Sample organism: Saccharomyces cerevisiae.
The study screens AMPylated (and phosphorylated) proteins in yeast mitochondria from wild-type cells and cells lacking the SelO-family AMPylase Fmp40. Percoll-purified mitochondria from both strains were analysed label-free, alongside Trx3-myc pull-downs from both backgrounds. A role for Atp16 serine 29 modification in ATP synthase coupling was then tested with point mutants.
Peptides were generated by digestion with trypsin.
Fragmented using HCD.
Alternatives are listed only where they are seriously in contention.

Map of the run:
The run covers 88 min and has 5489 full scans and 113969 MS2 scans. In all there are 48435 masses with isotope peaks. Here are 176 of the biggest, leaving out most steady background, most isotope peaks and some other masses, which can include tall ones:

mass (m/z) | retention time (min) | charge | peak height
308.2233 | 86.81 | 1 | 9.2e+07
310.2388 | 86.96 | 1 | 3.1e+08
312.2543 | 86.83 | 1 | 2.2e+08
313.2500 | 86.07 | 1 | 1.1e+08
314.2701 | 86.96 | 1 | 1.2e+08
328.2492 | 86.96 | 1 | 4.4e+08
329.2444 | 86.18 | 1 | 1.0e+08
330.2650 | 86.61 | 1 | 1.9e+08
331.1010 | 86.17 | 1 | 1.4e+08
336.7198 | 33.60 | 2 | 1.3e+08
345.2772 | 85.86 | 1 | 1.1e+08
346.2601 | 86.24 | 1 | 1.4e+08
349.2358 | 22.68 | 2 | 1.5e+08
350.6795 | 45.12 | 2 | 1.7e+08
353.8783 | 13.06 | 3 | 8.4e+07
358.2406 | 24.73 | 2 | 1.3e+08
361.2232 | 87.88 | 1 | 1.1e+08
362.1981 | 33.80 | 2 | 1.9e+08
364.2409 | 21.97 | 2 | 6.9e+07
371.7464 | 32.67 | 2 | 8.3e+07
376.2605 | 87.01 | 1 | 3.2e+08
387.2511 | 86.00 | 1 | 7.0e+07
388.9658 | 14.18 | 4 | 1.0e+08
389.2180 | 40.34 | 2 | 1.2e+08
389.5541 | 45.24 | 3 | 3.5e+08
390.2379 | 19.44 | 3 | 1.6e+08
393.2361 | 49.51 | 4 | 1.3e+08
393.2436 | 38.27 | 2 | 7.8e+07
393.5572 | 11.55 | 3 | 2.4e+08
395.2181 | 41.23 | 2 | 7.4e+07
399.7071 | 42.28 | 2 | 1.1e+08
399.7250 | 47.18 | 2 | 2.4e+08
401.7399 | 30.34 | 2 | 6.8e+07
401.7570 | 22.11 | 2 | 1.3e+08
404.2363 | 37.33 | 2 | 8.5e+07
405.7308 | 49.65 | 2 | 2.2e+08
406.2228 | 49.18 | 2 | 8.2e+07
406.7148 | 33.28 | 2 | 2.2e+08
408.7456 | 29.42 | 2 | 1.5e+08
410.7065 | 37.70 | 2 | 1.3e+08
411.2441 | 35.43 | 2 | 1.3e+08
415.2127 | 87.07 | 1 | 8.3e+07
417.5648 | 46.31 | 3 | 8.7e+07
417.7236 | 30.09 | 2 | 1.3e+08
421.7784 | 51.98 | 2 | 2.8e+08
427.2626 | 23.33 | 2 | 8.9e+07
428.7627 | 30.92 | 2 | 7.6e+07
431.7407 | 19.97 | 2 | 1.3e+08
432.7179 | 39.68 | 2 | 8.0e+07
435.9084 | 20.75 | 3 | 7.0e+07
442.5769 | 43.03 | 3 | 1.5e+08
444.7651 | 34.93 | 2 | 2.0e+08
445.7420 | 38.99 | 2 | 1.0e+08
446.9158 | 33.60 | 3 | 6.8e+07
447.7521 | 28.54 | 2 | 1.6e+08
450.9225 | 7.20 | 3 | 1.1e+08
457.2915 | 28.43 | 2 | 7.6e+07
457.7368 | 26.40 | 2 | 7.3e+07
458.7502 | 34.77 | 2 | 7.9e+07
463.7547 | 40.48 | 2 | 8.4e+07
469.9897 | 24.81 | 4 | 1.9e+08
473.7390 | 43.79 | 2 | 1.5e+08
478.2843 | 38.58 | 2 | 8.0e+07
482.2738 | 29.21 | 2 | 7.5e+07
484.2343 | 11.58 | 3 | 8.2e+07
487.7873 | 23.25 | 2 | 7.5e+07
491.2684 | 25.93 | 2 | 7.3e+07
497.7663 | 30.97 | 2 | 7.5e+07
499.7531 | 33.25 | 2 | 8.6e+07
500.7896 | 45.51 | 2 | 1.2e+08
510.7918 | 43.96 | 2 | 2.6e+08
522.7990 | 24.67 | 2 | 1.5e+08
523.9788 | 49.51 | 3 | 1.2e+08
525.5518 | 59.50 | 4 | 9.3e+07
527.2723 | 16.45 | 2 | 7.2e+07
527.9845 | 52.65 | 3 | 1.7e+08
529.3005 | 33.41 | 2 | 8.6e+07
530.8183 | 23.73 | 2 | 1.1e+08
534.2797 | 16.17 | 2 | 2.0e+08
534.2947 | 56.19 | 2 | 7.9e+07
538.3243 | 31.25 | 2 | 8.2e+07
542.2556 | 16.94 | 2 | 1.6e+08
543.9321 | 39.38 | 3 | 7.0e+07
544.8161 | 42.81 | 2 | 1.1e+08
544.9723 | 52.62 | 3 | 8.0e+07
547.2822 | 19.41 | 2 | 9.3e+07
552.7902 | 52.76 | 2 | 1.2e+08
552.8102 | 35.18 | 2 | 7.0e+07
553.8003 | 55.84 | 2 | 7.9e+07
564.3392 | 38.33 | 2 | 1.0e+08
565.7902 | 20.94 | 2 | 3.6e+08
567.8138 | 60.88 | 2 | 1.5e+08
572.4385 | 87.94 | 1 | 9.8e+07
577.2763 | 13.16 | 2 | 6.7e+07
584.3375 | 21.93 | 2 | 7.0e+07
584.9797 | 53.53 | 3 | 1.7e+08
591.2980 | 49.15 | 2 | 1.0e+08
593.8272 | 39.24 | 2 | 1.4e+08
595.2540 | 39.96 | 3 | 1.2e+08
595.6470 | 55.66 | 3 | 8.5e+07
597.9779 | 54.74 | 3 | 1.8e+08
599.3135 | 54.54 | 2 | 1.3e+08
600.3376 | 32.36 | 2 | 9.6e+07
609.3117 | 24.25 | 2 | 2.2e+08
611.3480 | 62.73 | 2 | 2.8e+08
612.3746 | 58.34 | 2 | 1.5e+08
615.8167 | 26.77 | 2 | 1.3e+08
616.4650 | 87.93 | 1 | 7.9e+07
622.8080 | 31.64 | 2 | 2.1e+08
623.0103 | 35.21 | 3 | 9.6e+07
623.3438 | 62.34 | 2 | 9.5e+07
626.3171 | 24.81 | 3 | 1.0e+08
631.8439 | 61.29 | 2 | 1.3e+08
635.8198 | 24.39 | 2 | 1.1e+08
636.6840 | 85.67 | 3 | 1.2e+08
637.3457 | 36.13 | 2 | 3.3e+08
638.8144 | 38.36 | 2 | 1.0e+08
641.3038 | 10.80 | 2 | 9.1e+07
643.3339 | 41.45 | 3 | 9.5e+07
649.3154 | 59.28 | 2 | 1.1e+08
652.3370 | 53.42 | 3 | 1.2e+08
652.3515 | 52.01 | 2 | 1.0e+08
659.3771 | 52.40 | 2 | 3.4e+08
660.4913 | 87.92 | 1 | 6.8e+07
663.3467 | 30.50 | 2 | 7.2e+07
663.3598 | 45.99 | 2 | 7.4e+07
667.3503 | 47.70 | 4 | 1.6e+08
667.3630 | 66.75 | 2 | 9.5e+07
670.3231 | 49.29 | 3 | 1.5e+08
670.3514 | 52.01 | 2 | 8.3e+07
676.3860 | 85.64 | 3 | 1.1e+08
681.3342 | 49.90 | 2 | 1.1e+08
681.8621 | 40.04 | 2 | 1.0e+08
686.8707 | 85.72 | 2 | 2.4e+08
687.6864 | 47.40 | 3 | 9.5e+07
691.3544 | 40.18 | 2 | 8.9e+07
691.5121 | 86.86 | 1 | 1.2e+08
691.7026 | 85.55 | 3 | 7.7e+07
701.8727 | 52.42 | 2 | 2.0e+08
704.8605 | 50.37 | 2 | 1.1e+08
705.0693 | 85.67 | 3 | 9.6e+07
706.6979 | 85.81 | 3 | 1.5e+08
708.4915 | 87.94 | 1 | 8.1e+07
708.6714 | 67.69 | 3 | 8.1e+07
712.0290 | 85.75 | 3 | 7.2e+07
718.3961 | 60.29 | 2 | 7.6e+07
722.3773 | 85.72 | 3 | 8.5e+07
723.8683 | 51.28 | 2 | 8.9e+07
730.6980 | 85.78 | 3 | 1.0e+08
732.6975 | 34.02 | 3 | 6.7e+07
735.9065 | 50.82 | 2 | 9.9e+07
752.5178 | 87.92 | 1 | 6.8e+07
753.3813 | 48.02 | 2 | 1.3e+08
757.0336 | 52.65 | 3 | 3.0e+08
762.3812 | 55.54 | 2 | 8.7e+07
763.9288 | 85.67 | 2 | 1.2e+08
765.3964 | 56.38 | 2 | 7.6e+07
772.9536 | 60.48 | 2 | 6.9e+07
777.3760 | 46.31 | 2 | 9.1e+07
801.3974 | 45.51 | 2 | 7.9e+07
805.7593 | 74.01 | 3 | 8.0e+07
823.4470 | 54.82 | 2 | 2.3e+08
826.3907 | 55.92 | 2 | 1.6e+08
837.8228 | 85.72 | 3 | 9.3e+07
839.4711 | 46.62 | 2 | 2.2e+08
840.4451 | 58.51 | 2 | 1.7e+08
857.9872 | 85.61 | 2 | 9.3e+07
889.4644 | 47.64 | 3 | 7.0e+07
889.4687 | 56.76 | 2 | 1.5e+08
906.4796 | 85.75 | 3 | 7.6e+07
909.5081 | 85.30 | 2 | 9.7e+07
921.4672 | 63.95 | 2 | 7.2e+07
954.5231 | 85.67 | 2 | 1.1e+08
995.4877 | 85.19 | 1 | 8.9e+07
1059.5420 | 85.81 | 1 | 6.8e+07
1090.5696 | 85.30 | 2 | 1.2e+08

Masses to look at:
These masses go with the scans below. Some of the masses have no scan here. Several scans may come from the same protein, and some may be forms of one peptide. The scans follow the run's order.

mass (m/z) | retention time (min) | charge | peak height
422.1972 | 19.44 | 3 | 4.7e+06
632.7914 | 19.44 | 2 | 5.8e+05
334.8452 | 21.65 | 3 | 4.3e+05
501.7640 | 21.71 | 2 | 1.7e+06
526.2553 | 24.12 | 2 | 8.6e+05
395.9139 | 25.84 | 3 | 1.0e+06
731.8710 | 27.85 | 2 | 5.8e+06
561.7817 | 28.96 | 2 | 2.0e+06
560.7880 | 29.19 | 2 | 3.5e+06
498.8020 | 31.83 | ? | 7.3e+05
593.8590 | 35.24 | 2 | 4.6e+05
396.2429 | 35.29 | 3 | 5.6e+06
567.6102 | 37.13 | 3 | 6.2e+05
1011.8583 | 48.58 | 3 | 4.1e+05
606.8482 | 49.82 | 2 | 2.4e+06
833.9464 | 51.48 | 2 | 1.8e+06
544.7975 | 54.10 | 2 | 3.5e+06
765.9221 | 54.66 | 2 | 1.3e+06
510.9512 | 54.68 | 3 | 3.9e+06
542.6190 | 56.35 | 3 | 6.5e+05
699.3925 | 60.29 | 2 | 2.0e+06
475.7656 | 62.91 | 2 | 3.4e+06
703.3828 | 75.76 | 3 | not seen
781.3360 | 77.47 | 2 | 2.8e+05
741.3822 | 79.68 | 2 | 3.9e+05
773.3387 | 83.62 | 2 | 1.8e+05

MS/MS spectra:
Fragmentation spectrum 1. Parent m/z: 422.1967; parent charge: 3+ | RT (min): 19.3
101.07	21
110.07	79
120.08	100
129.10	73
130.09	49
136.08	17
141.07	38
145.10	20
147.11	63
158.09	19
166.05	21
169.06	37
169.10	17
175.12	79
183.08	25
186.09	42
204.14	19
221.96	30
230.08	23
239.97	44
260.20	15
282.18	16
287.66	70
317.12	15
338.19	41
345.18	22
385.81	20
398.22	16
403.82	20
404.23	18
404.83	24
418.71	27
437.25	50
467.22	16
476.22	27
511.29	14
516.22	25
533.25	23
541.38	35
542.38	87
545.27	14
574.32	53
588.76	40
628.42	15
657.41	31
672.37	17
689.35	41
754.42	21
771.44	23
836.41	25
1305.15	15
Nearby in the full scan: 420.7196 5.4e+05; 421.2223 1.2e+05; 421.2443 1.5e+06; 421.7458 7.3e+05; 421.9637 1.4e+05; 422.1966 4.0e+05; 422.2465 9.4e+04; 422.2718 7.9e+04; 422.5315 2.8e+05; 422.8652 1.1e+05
Candidate: AQNDFDHVYR
How sure: 0.99
What each peak is: 101.07: imm(Q); 110.07: imm(H); 120.08: imm(F); 136.08: imm(Y); 158.09: y1-NH3; 175.12: y1; 183.08: b2-NH3; 230.08: internal-ND; 287.66: y4++; 338.19: y2; 345.18: y5++; 418.71: y6++; 437.25: y3; 467.22: y7-H2O++; 476.22: y7++; 533.25: y8++; 574.32: y4; 588.76: y9-NH3++; 689.35: y5; 836.41: y6

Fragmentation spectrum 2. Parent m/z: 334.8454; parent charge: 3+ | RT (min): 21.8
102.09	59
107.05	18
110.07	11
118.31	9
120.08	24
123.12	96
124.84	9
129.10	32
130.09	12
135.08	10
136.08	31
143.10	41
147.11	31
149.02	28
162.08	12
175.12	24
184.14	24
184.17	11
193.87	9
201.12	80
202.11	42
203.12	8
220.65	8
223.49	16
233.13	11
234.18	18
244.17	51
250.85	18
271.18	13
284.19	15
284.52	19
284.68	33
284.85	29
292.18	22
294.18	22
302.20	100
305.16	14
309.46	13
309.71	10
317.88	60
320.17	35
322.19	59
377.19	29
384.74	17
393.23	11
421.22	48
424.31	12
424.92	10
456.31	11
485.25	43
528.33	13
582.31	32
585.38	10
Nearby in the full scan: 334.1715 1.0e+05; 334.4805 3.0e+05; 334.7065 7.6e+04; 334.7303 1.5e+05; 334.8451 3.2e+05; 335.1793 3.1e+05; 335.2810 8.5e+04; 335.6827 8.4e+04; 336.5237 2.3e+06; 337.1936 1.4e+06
Candidate: RYTPYFR
How sure: 0.95
What each peak is: 120.08: imm(F); 136.08: imm(Y); 175.12: y1; 202.11: b3-H2O++; 292.18: a2; 305.16: y2-NH3; 320.17: b2; 322.19: y2; 393.23: a3; 421.22: b3; 485.25: y3; 582.31: y4

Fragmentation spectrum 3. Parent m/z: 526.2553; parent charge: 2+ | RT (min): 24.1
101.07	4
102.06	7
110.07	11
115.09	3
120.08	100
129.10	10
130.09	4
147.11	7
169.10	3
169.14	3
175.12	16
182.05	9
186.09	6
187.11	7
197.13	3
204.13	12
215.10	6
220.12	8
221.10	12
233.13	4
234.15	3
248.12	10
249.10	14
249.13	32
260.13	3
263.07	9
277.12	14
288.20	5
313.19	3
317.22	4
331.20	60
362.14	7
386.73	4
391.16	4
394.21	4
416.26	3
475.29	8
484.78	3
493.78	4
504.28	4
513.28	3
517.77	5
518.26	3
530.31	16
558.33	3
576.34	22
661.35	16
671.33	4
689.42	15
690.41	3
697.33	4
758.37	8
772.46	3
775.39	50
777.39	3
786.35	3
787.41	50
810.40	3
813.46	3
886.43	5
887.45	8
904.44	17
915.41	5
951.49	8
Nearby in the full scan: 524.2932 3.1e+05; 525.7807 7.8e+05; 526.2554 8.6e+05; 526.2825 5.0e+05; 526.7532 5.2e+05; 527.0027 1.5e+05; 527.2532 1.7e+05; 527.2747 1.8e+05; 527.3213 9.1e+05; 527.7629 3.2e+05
Candidate: FENMNQIR
How sure: 0.99
What each peak is: 101.07: imm(Q); 102.06: imm(E); 120.08: imm(F); 175.12: y1; 249.13: a2; 277.12: b2; 288.20: y2; 391.16: b3; 416.26: y3; 513.28: y4-NH3; 530.31: y4; 661.35: y5; 758.37: y6-NH3; 775.39: y6; 886.43: y7-H2O; 904.44: y7
Likely interfering peptide: VDM(+15.99)ITGTLGK/2 at m/z 525.78, with 147.11: y1; 204.13: y2; 215.10: b2; 317.22: y3; 362.14: b3; 475.29: y5; 576.34: y6; 689.42: y7; 951.49: y9

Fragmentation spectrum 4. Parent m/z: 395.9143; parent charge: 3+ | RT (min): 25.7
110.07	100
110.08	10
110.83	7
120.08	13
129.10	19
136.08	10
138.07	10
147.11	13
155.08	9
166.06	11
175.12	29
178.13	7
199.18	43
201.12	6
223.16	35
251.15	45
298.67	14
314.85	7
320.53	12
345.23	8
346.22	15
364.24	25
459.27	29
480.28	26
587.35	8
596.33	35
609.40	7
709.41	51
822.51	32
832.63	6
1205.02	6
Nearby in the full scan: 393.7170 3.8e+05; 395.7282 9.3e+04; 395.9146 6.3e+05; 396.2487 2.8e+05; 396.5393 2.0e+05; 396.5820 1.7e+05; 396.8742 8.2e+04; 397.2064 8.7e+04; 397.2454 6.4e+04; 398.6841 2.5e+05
Candidate: LIHLLHNGLR
How sure: 0.99
What each peak is: 110.07: imm(H); 175.12: y1; 199.18: a2; 223.16: internal-IH-CO; 251.15: internal-IH; 298.67: y5++; 320.53: y8+++; 345.23: y3; 346.22: b3-H2O; 364.24: b3; 459.27: y4; 480.28: y8++; 596.33: y5; 709.41: y6; 822.51: y7

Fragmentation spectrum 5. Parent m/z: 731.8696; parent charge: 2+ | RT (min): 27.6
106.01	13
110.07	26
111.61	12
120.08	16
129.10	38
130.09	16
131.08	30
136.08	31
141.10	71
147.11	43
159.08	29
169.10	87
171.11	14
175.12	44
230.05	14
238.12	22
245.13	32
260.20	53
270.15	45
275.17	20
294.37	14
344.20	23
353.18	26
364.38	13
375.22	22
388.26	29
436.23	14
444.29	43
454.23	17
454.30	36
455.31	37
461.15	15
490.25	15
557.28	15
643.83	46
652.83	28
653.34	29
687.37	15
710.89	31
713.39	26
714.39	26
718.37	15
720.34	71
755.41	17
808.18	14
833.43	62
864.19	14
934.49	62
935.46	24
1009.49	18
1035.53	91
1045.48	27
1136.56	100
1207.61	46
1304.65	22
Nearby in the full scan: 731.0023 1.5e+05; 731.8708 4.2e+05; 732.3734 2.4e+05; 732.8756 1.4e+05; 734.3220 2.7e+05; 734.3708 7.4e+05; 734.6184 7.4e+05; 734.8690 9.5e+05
Candidate: GTPATTTITEDDIK
How sure: 0.99
What each peak is: 129.10: y1-H2O; 130.09: y1-NH3; 131.08: a2; 141.10: internal-PA-CO; 147.11: y1; 159.08: b2; 169.10: internal-PA; 238.12: b3-H2O; 260.20: y2; 270.15: internal-TPA; 375.22: y3; 461.15: internal-TEDD; 490.25: y4; 643.83: y12-H2O++; 652.83: y12++; 653.34: y12++ iso1; 720.34: y6; 833.43: y7; 934.49: y8; 1035.53: y9; 1136.56: y10; 1207.61: y11; 1304.65: y12

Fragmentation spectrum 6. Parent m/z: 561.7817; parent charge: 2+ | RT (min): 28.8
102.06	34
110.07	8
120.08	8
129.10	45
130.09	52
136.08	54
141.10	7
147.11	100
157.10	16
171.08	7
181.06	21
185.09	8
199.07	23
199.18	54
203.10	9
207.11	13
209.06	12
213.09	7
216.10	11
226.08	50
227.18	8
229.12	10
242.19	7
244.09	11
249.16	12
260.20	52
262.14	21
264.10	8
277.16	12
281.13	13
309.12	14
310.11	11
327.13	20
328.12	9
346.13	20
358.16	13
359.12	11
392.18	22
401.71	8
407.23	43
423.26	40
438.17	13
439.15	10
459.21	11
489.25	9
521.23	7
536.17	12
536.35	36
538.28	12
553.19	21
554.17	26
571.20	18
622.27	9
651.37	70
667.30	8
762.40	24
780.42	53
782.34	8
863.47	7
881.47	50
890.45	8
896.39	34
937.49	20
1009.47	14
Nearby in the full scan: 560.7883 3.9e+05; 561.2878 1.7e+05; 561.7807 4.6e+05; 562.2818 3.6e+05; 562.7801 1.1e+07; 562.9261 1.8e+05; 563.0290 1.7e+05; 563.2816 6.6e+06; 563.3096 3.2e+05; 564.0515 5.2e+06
Candidate: IINDEMPYK
How sure: 0.99
What each peak is: 102.06: imm(E); 129.10: y1-H2O; 130.09: y1-NH3; 136.08: imm(Y); 147.11: y1; 199.18: a2; 227.18: b2; 359.12: internal-NDE; 407.23: y3; 538.28: y4; 782.34: y6; 896.39: y7; 1009.47: y8
Likely interfering peptide: ENTEDLYIK/2 at m/z 562.78, with 244.09: b2; 260.20: y2; 423.26: y3; 536.35: y4; 651.37: y5; 780.42: y6; 881.47: y7

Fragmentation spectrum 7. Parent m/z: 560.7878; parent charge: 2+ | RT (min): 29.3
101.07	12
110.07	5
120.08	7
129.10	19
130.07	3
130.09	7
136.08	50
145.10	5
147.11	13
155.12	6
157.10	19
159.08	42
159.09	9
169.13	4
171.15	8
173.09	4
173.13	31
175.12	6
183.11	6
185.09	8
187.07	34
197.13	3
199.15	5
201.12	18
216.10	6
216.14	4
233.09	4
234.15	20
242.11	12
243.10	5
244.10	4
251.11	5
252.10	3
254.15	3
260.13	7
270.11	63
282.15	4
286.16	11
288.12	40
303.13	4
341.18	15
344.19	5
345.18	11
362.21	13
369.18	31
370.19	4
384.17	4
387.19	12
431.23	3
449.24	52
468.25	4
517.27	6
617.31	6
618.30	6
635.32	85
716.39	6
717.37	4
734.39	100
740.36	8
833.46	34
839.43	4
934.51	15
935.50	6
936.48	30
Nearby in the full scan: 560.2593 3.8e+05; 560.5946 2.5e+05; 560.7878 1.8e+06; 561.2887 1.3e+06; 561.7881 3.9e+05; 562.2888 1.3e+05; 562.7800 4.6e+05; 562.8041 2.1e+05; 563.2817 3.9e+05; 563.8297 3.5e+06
Candidate: DATVVWSQSK
How sure: 0.99
What each peak is: 101.07: imm(Q); 129.10: y1-H2O; 130.09: y1-NH3; 145.10: internal-AT-CO; 147.11: y1; 159.08: a2; 159.09: imm(W); 171.15: internal-VV-CO; 173.09: internal-AT; 173.13: internal-TV-CO; 183.11: internal-TV-H2O; 187.07: b2; 199.15: internal-VV; 201.12: internal-TV; 216.10: internal-SQ; 216.14: y2-H2O; 234.15: y2; 260.13: a3; 270.11: b3-H2O; 286.16: internal-VW; 288.12: b3; 303.13: internal-SQS; 344.19: y3-H2O; 345.18: y3-NH3; 362.21: y3; 369.18: b4-H2O; 387.19: b4; 431.23: y4-H2O; 449.24: y4; 468.25: b5-H2O; 617.31: y5-H2O; 618.30: y5-NH3; 635.32: y5; 717.37: y6-NH3; 734.39: y6; 833.46: y7; 934.51: y8

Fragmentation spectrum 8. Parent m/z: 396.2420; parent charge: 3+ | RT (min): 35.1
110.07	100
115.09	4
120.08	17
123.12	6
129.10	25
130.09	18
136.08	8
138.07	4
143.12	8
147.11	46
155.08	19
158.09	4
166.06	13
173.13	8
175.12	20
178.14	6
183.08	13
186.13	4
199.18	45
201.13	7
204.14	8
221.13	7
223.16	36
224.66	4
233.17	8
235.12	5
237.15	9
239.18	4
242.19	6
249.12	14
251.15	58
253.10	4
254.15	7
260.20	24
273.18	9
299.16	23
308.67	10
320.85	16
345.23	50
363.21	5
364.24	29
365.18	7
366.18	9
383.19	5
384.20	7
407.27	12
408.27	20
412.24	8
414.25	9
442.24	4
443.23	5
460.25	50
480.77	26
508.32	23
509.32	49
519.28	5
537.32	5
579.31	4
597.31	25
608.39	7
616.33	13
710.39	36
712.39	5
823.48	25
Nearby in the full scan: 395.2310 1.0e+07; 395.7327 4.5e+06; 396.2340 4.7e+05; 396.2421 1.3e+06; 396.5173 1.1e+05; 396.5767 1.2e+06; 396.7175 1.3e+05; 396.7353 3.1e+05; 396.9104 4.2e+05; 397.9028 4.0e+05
Compared with scan 4, the neutral mass is about 0.98 Da heavier. Shared peaks include that scan's b3, y1 and y3. Shifted by that mass, divided by the ion's charge: that scan's y4 to 460.25, y5 to 597.31, y5++ to 299.16, y6 to 710.39, y7 to 823.48.
Candidate: LIHLLHN(+0.98)GLR
How sure: 0.99
What each peak is: 110.07: imm(H); 158.09: y1-NH3; 175.12: y1; 199.18: a2; 223.16: internal-IH-CO; 251.15: internal-IH; 253.10: internal-HN(+0.98); 299.16: y5++; 320.85: y8+++; 345.23: y3; 364.24: b3; 412.24: y7++; 443.23: y4-NH3; 460.25: y4; 480.77: y8++; 537.32: y9++; 597.31: y5; 710.39: y6; 823.48: y7

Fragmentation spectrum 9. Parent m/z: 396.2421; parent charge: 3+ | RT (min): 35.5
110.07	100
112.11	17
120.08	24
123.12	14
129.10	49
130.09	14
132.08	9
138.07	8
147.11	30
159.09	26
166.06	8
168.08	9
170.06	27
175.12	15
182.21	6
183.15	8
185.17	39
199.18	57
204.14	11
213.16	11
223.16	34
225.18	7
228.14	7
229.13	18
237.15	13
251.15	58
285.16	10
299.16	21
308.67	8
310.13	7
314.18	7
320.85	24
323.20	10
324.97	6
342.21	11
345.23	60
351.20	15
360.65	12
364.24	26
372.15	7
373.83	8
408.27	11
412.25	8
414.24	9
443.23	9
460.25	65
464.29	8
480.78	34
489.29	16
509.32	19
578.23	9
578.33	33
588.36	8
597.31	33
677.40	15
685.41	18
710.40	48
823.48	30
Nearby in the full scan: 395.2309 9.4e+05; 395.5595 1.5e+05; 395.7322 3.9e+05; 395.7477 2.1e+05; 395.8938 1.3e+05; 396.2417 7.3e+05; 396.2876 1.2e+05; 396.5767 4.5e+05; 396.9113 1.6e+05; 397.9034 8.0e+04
Same precursor as scan 8 and at about the same time. Recurring here: scan 8's y4, y5, y5++, y6, y7, y7++, y8++ and y8+++.
Candidate: LIHLLHN(+0.98)GLR
How sure: 0.99
What each peak is: 110.07: imm(H); 175.12: y1; 199.18: a2; 223.16: internal-IH-CO; 251.15: internal-IH; 299.16: y5++; 320.85: y8+++; 345.23: y3; 364.24: b3; 412.25: y7++; 443.23: y4-NH3; 460.25: y4; 480.78: y8++; 597.31: y5; 710.40: y6; 823.48: y7

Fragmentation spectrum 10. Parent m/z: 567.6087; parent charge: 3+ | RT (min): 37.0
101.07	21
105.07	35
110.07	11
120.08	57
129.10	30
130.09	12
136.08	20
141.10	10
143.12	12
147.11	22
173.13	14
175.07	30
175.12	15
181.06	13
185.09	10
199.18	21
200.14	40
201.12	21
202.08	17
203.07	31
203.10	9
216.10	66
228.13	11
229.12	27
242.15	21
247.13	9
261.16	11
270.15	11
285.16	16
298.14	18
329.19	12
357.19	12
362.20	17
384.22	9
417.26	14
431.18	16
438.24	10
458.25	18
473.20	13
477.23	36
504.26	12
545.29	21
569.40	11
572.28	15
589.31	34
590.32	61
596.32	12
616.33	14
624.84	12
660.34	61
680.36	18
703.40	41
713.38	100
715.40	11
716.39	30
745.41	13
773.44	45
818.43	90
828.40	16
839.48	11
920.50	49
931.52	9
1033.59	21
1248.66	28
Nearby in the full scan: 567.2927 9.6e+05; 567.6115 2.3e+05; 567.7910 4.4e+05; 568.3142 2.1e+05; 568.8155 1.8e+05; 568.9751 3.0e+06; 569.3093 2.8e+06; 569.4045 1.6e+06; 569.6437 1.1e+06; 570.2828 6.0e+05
Candidate: TEQNVSNVDPASPWR as its M+1 isotope
How sure: 0.98
What each peak is: 101.07: imm(Q); 175.12: y1; 203.10: a2; 357.19: y6++; 458.25: y3; 473.20: b4; 545.29: y4; 572.28: b5; 616.33: y5; 713.38: y6; 828.40: y7

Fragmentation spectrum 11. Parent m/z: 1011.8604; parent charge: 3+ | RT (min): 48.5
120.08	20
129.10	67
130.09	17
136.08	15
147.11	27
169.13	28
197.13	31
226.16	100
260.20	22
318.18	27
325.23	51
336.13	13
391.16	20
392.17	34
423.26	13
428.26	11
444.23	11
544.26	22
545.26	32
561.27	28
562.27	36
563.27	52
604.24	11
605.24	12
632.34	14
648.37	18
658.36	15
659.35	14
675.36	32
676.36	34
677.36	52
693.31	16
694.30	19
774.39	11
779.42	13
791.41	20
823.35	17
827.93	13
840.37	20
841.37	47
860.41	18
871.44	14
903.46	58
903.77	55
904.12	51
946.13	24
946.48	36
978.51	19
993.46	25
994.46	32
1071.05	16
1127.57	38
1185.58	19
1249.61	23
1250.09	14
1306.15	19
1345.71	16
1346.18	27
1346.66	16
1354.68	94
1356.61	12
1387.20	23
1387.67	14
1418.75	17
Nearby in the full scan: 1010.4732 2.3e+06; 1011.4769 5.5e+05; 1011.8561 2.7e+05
Candidate: VPKPLEDLKNEDSTSNSEDRIELYLK as its M+1 isotope
How sure: 0.90
What each peak is: 129.10: y1-H2O; 130.09: y1-NH3; 136.08: imm(Y); 147.11: y1; 169.13: a2; 197.13: b2; 260.20: y2; 325.23: b3; 423.26: y3; 632.34: b11++; 648.37: y5-NH3; 779.42: b7; 827.93: y14++; 903.46: y23+++; 978.51: y25+++; 1071.05: y18++; 1127.57: y19++; 1249.61: y21++; 1306.15: y22++; 1346.18: y23-NH3++; 1354.68: y23++; 1387.20: b24++

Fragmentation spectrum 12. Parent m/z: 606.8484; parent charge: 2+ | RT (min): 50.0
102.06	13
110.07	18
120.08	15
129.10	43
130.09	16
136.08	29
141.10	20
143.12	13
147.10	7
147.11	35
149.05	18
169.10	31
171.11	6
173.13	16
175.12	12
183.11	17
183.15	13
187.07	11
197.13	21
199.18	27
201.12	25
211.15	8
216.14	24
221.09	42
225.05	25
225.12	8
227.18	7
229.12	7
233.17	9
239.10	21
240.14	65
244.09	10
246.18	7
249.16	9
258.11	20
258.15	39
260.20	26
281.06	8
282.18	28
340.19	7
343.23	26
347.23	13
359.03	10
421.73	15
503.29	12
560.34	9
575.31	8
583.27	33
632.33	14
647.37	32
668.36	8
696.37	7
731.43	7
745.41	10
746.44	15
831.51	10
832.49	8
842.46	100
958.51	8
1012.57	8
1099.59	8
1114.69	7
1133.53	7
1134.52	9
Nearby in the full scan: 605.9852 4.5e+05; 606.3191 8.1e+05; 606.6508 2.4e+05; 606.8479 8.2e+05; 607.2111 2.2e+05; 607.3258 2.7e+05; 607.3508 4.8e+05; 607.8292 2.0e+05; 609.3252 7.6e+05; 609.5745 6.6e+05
Candidate: LSGLPLEGADIK
How sure: 0.99
What each peak is: 102.06: imm(E); 129.10: y1-H2O; 130.09: y1-NH3; 147.11: y1; 173.13: a2; 183.11: b2-H2O; 201.12: b2; 240.14: b3-H2O; 244.09: internal-GAD; 258.11: internal-EGA; 258.15: b3; 260.20: y2; 340.19: internal-PLE; 421.73: y8++; 503.29: y5; 583.27: internal-PLEGAD; 632.33: y6; 745.41: y7; 842.46: y8; 1012.57: y10; 1099.59: y11

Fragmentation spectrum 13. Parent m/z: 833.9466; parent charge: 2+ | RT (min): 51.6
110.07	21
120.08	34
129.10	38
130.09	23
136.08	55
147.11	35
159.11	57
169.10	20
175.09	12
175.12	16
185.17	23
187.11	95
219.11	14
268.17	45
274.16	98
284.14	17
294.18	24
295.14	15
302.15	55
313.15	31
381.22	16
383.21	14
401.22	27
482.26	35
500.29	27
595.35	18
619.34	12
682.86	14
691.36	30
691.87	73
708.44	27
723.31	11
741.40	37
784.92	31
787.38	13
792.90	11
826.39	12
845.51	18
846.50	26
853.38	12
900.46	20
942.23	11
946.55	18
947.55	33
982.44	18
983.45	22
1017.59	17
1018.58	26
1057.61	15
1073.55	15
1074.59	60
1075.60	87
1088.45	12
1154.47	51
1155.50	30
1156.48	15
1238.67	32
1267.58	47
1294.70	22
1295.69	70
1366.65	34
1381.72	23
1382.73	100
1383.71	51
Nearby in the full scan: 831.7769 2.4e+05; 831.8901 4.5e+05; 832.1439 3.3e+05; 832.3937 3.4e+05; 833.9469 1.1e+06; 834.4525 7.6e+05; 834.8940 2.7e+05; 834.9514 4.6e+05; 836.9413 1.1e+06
Candidate: VSVSGYGATHLLTSFK
How sure: 0.99
What each peak is: 110.07: imm(H); 120.08: imm(F); 129.10: y1-H2O; 130.09: y1-NH3; 136.08: imm(Y); 147.11: y1; 159.11: a2; 169.10: b2-H2O; 187.11: b2; 268.17: b3-H2O; 294.18: y2; 381.22: y3; 482.26: y4; 500.29: y9-H2O++; 595.35: y5; 619.34: y11++; 682.86: y13-NH3++; 691.36: y13++; 708.44: y6; 845.51: y7; 946.55: y8; 1017.59: y9; 1074.59: y10; 1294.70: y12; 1381.72: y13

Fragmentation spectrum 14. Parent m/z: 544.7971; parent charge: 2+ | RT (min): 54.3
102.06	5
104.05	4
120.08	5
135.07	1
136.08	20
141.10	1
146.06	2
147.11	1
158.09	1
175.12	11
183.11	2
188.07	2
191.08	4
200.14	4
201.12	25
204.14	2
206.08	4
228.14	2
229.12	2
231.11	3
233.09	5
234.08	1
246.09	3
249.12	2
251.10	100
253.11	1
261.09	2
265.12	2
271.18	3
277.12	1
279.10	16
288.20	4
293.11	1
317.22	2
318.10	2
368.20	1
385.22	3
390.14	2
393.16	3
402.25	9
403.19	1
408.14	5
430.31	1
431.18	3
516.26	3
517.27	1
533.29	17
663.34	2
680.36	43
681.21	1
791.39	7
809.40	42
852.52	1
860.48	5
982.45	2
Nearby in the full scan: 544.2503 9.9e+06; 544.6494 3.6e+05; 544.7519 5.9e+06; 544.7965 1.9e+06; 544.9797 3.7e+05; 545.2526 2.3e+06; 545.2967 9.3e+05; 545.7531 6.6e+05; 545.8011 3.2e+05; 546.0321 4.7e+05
Candidate: DISDDILIGK
How sure: 0.90
What each peak is: 147.11: y1; 201.12: a2; 204.14: y2; 229.12: b2; 317.22: y3; 403.19: a4; 430.31: y4; 431.18: b4; 860.48: y8
Likely interfering peptide: DYEFMNIR/2 at m/z 544.25, with 175.12: y1; 279.10: b2; 288.20: y2; 402.25: y3; 408.14: b3; 533.29: y4; 680.36: y5; 809.40: y6

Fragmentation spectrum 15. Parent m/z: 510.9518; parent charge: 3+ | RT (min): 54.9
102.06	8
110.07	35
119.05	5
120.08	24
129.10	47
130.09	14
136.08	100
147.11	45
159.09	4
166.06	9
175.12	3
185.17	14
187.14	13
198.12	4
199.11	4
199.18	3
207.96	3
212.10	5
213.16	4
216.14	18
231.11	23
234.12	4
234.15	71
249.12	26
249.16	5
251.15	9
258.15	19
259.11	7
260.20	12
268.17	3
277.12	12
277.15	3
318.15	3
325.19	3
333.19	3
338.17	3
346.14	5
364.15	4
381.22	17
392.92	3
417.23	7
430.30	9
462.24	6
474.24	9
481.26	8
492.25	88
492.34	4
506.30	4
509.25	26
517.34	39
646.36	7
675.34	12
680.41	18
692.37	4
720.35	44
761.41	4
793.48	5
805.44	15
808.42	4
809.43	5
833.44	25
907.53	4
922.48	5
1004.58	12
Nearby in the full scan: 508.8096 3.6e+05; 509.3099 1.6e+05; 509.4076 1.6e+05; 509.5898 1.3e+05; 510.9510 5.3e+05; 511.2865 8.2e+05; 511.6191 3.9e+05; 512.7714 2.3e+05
Candidate: EFIHPNLYSGLIK
How sure: 0.99
What each peak is: 102.06: a1; 110.07: imm(H); 120.08: imm(F); 129.10: y1-H2O; 130.09: y1-NH3; 136.08: imm(Y); 147.11: y1; 187.14: y3++; 212.10: internal-PN; 249.12: a2; 251.15: internal-IH; 258.15: internal-SGL; 259.11: b2-H2O; 260.20: y2; 277.12: b2; 277.15: internal-LY; 325.19: internal-PNL; 430.30: y4; 509.25: b4-H2O; 517.34: y5; 680.41: y6; 720.35: b6-H2O; 793.48: y7; 833.44: b7-H2O; 907.53: y8; 1004.58: y9

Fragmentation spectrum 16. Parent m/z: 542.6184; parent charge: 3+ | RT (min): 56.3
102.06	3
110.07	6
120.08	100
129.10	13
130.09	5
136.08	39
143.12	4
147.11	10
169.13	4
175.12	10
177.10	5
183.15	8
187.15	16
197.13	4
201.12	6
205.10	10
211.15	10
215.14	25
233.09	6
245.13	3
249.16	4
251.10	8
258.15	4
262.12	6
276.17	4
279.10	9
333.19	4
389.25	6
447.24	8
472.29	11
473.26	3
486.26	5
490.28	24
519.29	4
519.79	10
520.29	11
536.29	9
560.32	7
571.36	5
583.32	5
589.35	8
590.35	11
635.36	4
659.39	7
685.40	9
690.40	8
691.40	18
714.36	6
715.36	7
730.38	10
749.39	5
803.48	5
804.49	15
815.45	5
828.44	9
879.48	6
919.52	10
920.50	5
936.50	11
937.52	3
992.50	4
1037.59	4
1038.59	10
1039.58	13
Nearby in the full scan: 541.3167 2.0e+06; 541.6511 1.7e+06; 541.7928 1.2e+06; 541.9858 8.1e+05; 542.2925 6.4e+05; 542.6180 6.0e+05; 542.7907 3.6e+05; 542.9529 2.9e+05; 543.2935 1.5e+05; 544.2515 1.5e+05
Candidate: KIDEPFFNVM(+15.99)LTR
How sure: 0.99
What each peak is: 102.06: imm(E); 120.08: imm(F); 175.12: y1; 276.17: y2; 389.25: y3; 472.29: y4-CH4SO; 486.26: b4; 536.29: y4; 571.36: y5-CH4SO; 583.32: b5; 635.36: y5; 685.40: y6-CH4SO; 730.38: b6
Likely interfering peptide: FGGYVINWK/2 at m/z 542.29, with 147.11: y1; 205.10: b2; 262.12: b3; 447.24: y3; 560.32: y4; 659.39: y5; 879.48: y7; 936.50: y8

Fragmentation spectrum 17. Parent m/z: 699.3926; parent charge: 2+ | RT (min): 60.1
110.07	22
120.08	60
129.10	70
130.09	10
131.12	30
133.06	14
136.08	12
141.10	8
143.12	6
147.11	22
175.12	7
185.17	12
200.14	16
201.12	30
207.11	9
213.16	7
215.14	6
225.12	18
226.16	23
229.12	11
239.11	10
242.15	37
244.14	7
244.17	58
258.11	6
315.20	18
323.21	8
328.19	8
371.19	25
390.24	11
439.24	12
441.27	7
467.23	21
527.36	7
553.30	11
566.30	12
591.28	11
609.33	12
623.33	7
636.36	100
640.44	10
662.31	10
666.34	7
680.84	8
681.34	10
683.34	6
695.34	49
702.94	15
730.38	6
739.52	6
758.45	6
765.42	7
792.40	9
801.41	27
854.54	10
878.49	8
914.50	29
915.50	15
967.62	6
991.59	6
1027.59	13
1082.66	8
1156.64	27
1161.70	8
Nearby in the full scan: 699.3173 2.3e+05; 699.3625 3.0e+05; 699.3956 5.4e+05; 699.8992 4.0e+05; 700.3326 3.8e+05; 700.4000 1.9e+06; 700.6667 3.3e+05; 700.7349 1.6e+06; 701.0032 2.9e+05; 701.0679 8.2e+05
Candidate: LQEIITFYSGVK
How sure: 0.99
What each peak is: 120.08: imm(F); 129.10: y1-H2O; 130.09: y1-NH3; 136.08: imm(Y); 147.11: y1; 225.12: b2-NH3; 242.15: b2; 371.19: b3; 390.24: y4; 553.30: y5; 683.34: y6-NH3; 801.41: y7; 914.50: y8; 1027.59: y9; 1156.64: y10

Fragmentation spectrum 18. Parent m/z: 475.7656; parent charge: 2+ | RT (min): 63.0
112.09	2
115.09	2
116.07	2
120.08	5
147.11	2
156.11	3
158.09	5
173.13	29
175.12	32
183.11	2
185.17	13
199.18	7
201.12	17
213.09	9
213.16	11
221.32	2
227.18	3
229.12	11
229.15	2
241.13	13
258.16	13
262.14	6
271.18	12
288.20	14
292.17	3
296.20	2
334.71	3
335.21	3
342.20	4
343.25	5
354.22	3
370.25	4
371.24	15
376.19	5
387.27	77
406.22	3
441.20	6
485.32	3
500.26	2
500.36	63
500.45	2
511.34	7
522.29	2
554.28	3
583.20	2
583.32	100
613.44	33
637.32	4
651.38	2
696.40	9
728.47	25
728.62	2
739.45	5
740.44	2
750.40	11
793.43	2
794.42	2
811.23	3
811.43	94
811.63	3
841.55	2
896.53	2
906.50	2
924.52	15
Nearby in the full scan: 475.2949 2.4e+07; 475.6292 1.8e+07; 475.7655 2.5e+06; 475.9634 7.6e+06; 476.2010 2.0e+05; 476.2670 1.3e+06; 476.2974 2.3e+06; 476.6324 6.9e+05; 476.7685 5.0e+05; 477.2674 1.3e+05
Candidate: SIIDFIDK
How sure: 0.90
What each peak is: 120.08: imm(F); 147.11: y1; 173.13: a2; 183.11: b2-H2O; 201.12: b2; 262.14: y2; 296.20: b3-H2O; 522.29: y4; 637.32: y5; 750.40: y6

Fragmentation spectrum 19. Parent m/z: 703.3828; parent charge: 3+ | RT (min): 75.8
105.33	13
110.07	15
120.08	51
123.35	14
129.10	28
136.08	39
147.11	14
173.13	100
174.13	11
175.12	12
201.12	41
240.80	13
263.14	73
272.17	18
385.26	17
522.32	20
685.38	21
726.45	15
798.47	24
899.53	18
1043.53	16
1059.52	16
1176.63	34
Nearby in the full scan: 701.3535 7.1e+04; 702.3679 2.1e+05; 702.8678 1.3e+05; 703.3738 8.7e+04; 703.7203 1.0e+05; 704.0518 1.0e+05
Candidate: SIIDFIDKNYTLYHIPR
How sure: 0.99
What each peak is: 110.07: imm(H); 120.08: imm(F); 136.08: imm(Y); 173.13: a2; 174.13: a2 iso1; 175.12: y1; 201.12: b2; 272.17: y2; 385.26: y3; 522.32: y4; 685.38: y5; 798.47: y6; 899.53: y7; 1176.63: y9

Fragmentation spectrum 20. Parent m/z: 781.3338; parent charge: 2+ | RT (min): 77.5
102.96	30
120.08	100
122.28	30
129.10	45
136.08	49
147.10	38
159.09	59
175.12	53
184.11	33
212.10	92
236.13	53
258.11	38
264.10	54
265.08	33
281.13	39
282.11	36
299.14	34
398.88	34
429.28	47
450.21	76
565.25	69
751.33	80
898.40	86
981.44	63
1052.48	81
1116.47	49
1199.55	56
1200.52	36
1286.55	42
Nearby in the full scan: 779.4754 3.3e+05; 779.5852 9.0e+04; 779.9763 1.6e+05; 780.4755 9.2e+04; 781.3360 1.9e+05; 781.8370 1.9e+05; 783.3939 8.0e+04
Candidate: NPSFAM(+15.99)FWDSMGR
How sure: 0.99
What each peak is: 120.08: imm(F); 159.09: imm(W); 175.12: y1; 184.11: a2; 212.10: b2; 281.13: b3-H2O; 282.11: b3-NH3; 299.14: b3; 450.21: y4; 565.25: y5; 751.33: y6; 898.40: y7; 981.44: y8-CH4SO; 1052.48: y9-CH4SO; 1116.47: y9

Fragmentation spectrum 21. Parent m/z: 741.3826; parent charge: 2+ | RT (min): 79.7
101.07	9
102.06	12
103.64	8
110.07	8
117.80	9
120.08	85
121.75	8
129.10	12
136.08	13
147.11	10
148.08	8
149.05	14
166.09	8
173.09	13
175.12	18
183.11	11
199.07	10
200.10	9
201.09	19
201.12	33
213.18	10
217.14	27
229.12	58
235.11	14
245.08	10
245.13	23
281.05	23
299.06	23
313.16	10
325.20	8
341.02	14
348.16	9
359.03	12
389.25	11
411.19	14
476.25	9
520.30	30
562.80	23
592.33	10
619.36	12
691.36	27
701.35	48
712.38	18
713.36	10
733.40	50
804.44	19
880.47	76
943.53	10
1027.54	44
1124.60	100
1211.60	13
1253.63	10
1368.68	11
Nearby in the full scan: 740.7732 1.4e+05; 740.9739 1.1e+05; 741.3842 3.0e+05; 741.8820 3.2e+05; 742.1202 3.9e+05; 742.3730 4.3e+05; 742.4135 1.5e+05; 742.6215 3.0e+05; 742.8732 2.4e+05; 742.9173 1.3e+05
Candidate: IDEPFFNVMLTR
How sure: 0.99
What each peak is: 102.06: imm(E); 120.08: imm(F); 175.12: y1; 201.12: a2; 217.14: internal-PF-CO; 229.12: b2; 245.08: internal-DE; 245.13: internal-PF; 389.25: y3; 520.30: y4; 562.80: y9++; 619.36: y5; 733.40: y6; 880.47: y7; 1027.54: y8; 1124.60: y9; 1253.63: y10; 1368.68: y11

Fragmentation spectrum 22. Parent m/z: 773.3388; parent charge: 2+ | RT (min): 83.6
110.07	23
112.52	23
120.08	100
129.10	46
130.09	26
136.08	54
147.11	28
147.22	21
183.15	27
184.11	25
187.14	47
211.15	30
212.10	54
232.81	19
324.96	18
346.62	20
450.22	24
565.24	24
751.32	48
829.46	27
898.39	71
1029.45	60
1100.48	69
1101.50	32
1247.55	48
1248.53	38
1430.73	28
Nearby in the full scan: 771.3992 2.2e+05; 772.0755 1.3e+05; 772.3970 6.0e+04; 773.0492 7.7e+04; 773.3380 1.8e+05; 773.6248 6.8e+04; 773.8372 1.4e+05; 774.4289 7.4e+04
Compared with scan 20, the neutral mass is about 15.99 Da lighter. Shared peaks include that scan's b2, y4, y5, y6 and y7. Shifted by that mass: scan 20's y9 to 1100.48.
Candidate: NPSFAMFWDSMGR
How sure: 0.99
What each peak is: 120.08: imm(F); 184.11: a2; 212.10: b2; 450.22: y4; 565.24: y5; 751.32: y6; 898.39: y7; 1029.45: y8; 1100.48: y9; 1247.55: y10

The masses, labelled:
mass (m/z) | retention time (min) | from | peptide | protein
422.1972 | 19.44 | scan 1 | AQNDFDHVYR | RMD9
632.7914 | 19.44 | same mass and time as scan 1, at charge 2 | AQNDFDHVYR | RMD9
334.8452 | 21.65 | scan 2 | RYTPYFR | RMD9
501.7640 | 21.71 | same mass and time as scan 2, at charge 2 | RYTPYFR | RMD9
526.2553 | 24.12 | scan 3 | FENMNQIR | GTF1
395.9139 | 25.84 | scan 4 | LIHLLHNGLR | RMD9
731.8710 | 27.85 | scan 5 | GTPATTTITEDDIK | a variant or close relative of RMD9
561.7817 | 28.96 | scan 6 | IINDEMPYK | RMD9
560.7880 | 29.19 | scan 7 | DATVVWSQSK | RMD9
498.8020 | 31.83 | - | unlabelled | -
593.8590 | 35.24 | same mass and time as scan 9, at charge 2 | LIHLLHN(+0.98)GLR | RMD9
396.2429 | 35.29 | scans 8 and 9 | LIHLLHN(+0.98)GLR | RMD9
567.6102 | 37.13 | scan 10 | TEQNVSNVDPASPWR as its M+1 isotope | a variant or close relative of RMD9
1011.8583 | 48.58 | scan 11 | VPKPLEDLKNEDSTSNSEDRIELYLK as its M+1 isotope | RMD9 (or a close relative)
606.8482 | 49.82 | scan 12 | LSGLPLEGADIK | GTF1
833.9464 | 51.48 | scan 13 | VSVSGYGATHLLTSFK | RMD9
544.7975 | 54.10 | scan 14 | DISDDILIGK | RMD9
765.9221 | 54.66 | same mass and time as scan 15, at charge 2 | EFIHPNLYSGLIK | RMD9
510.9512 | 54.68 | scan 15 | EFIHPNLYSGLIK | RMD9
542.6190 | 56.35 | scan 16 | KIDEPFFNVM(+15.99)LTR | RMD9
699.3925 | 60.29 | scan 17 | LQEIITFYSGVK | RMD9
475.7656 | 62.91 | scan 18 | SIIDFIDK | RMD9
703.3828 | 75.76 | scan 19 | SIIDFIDKNYTLYHIPR | RMD9
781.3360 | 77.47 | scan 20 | NPSFAM(+15.99)FWDSMGR | RMD9
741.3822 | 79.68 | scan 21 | IDEPFFNVMLTR | RMD9
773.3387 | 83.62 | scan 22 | NPSFAMFWDSMGR | RMD9

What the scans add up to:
- Scans 1, 2, 4, 5, 6, 7, 8, 9, 10, 11, 13, 14, 15, 16, 17, 18, 19, 20, 21 and 22: 17 peptides of RNA-binding protein RMD9, mitochondrial (RMD9, P53140) or of its close relatives.
- Scans 3 and 12: 2 peptides of Glutamyl-tRNA(Gln) amidotransferase subunit F, mitochondrial (GTF1, P53260). These scans cover residues 36-43 and 80-91 of its 183 residues.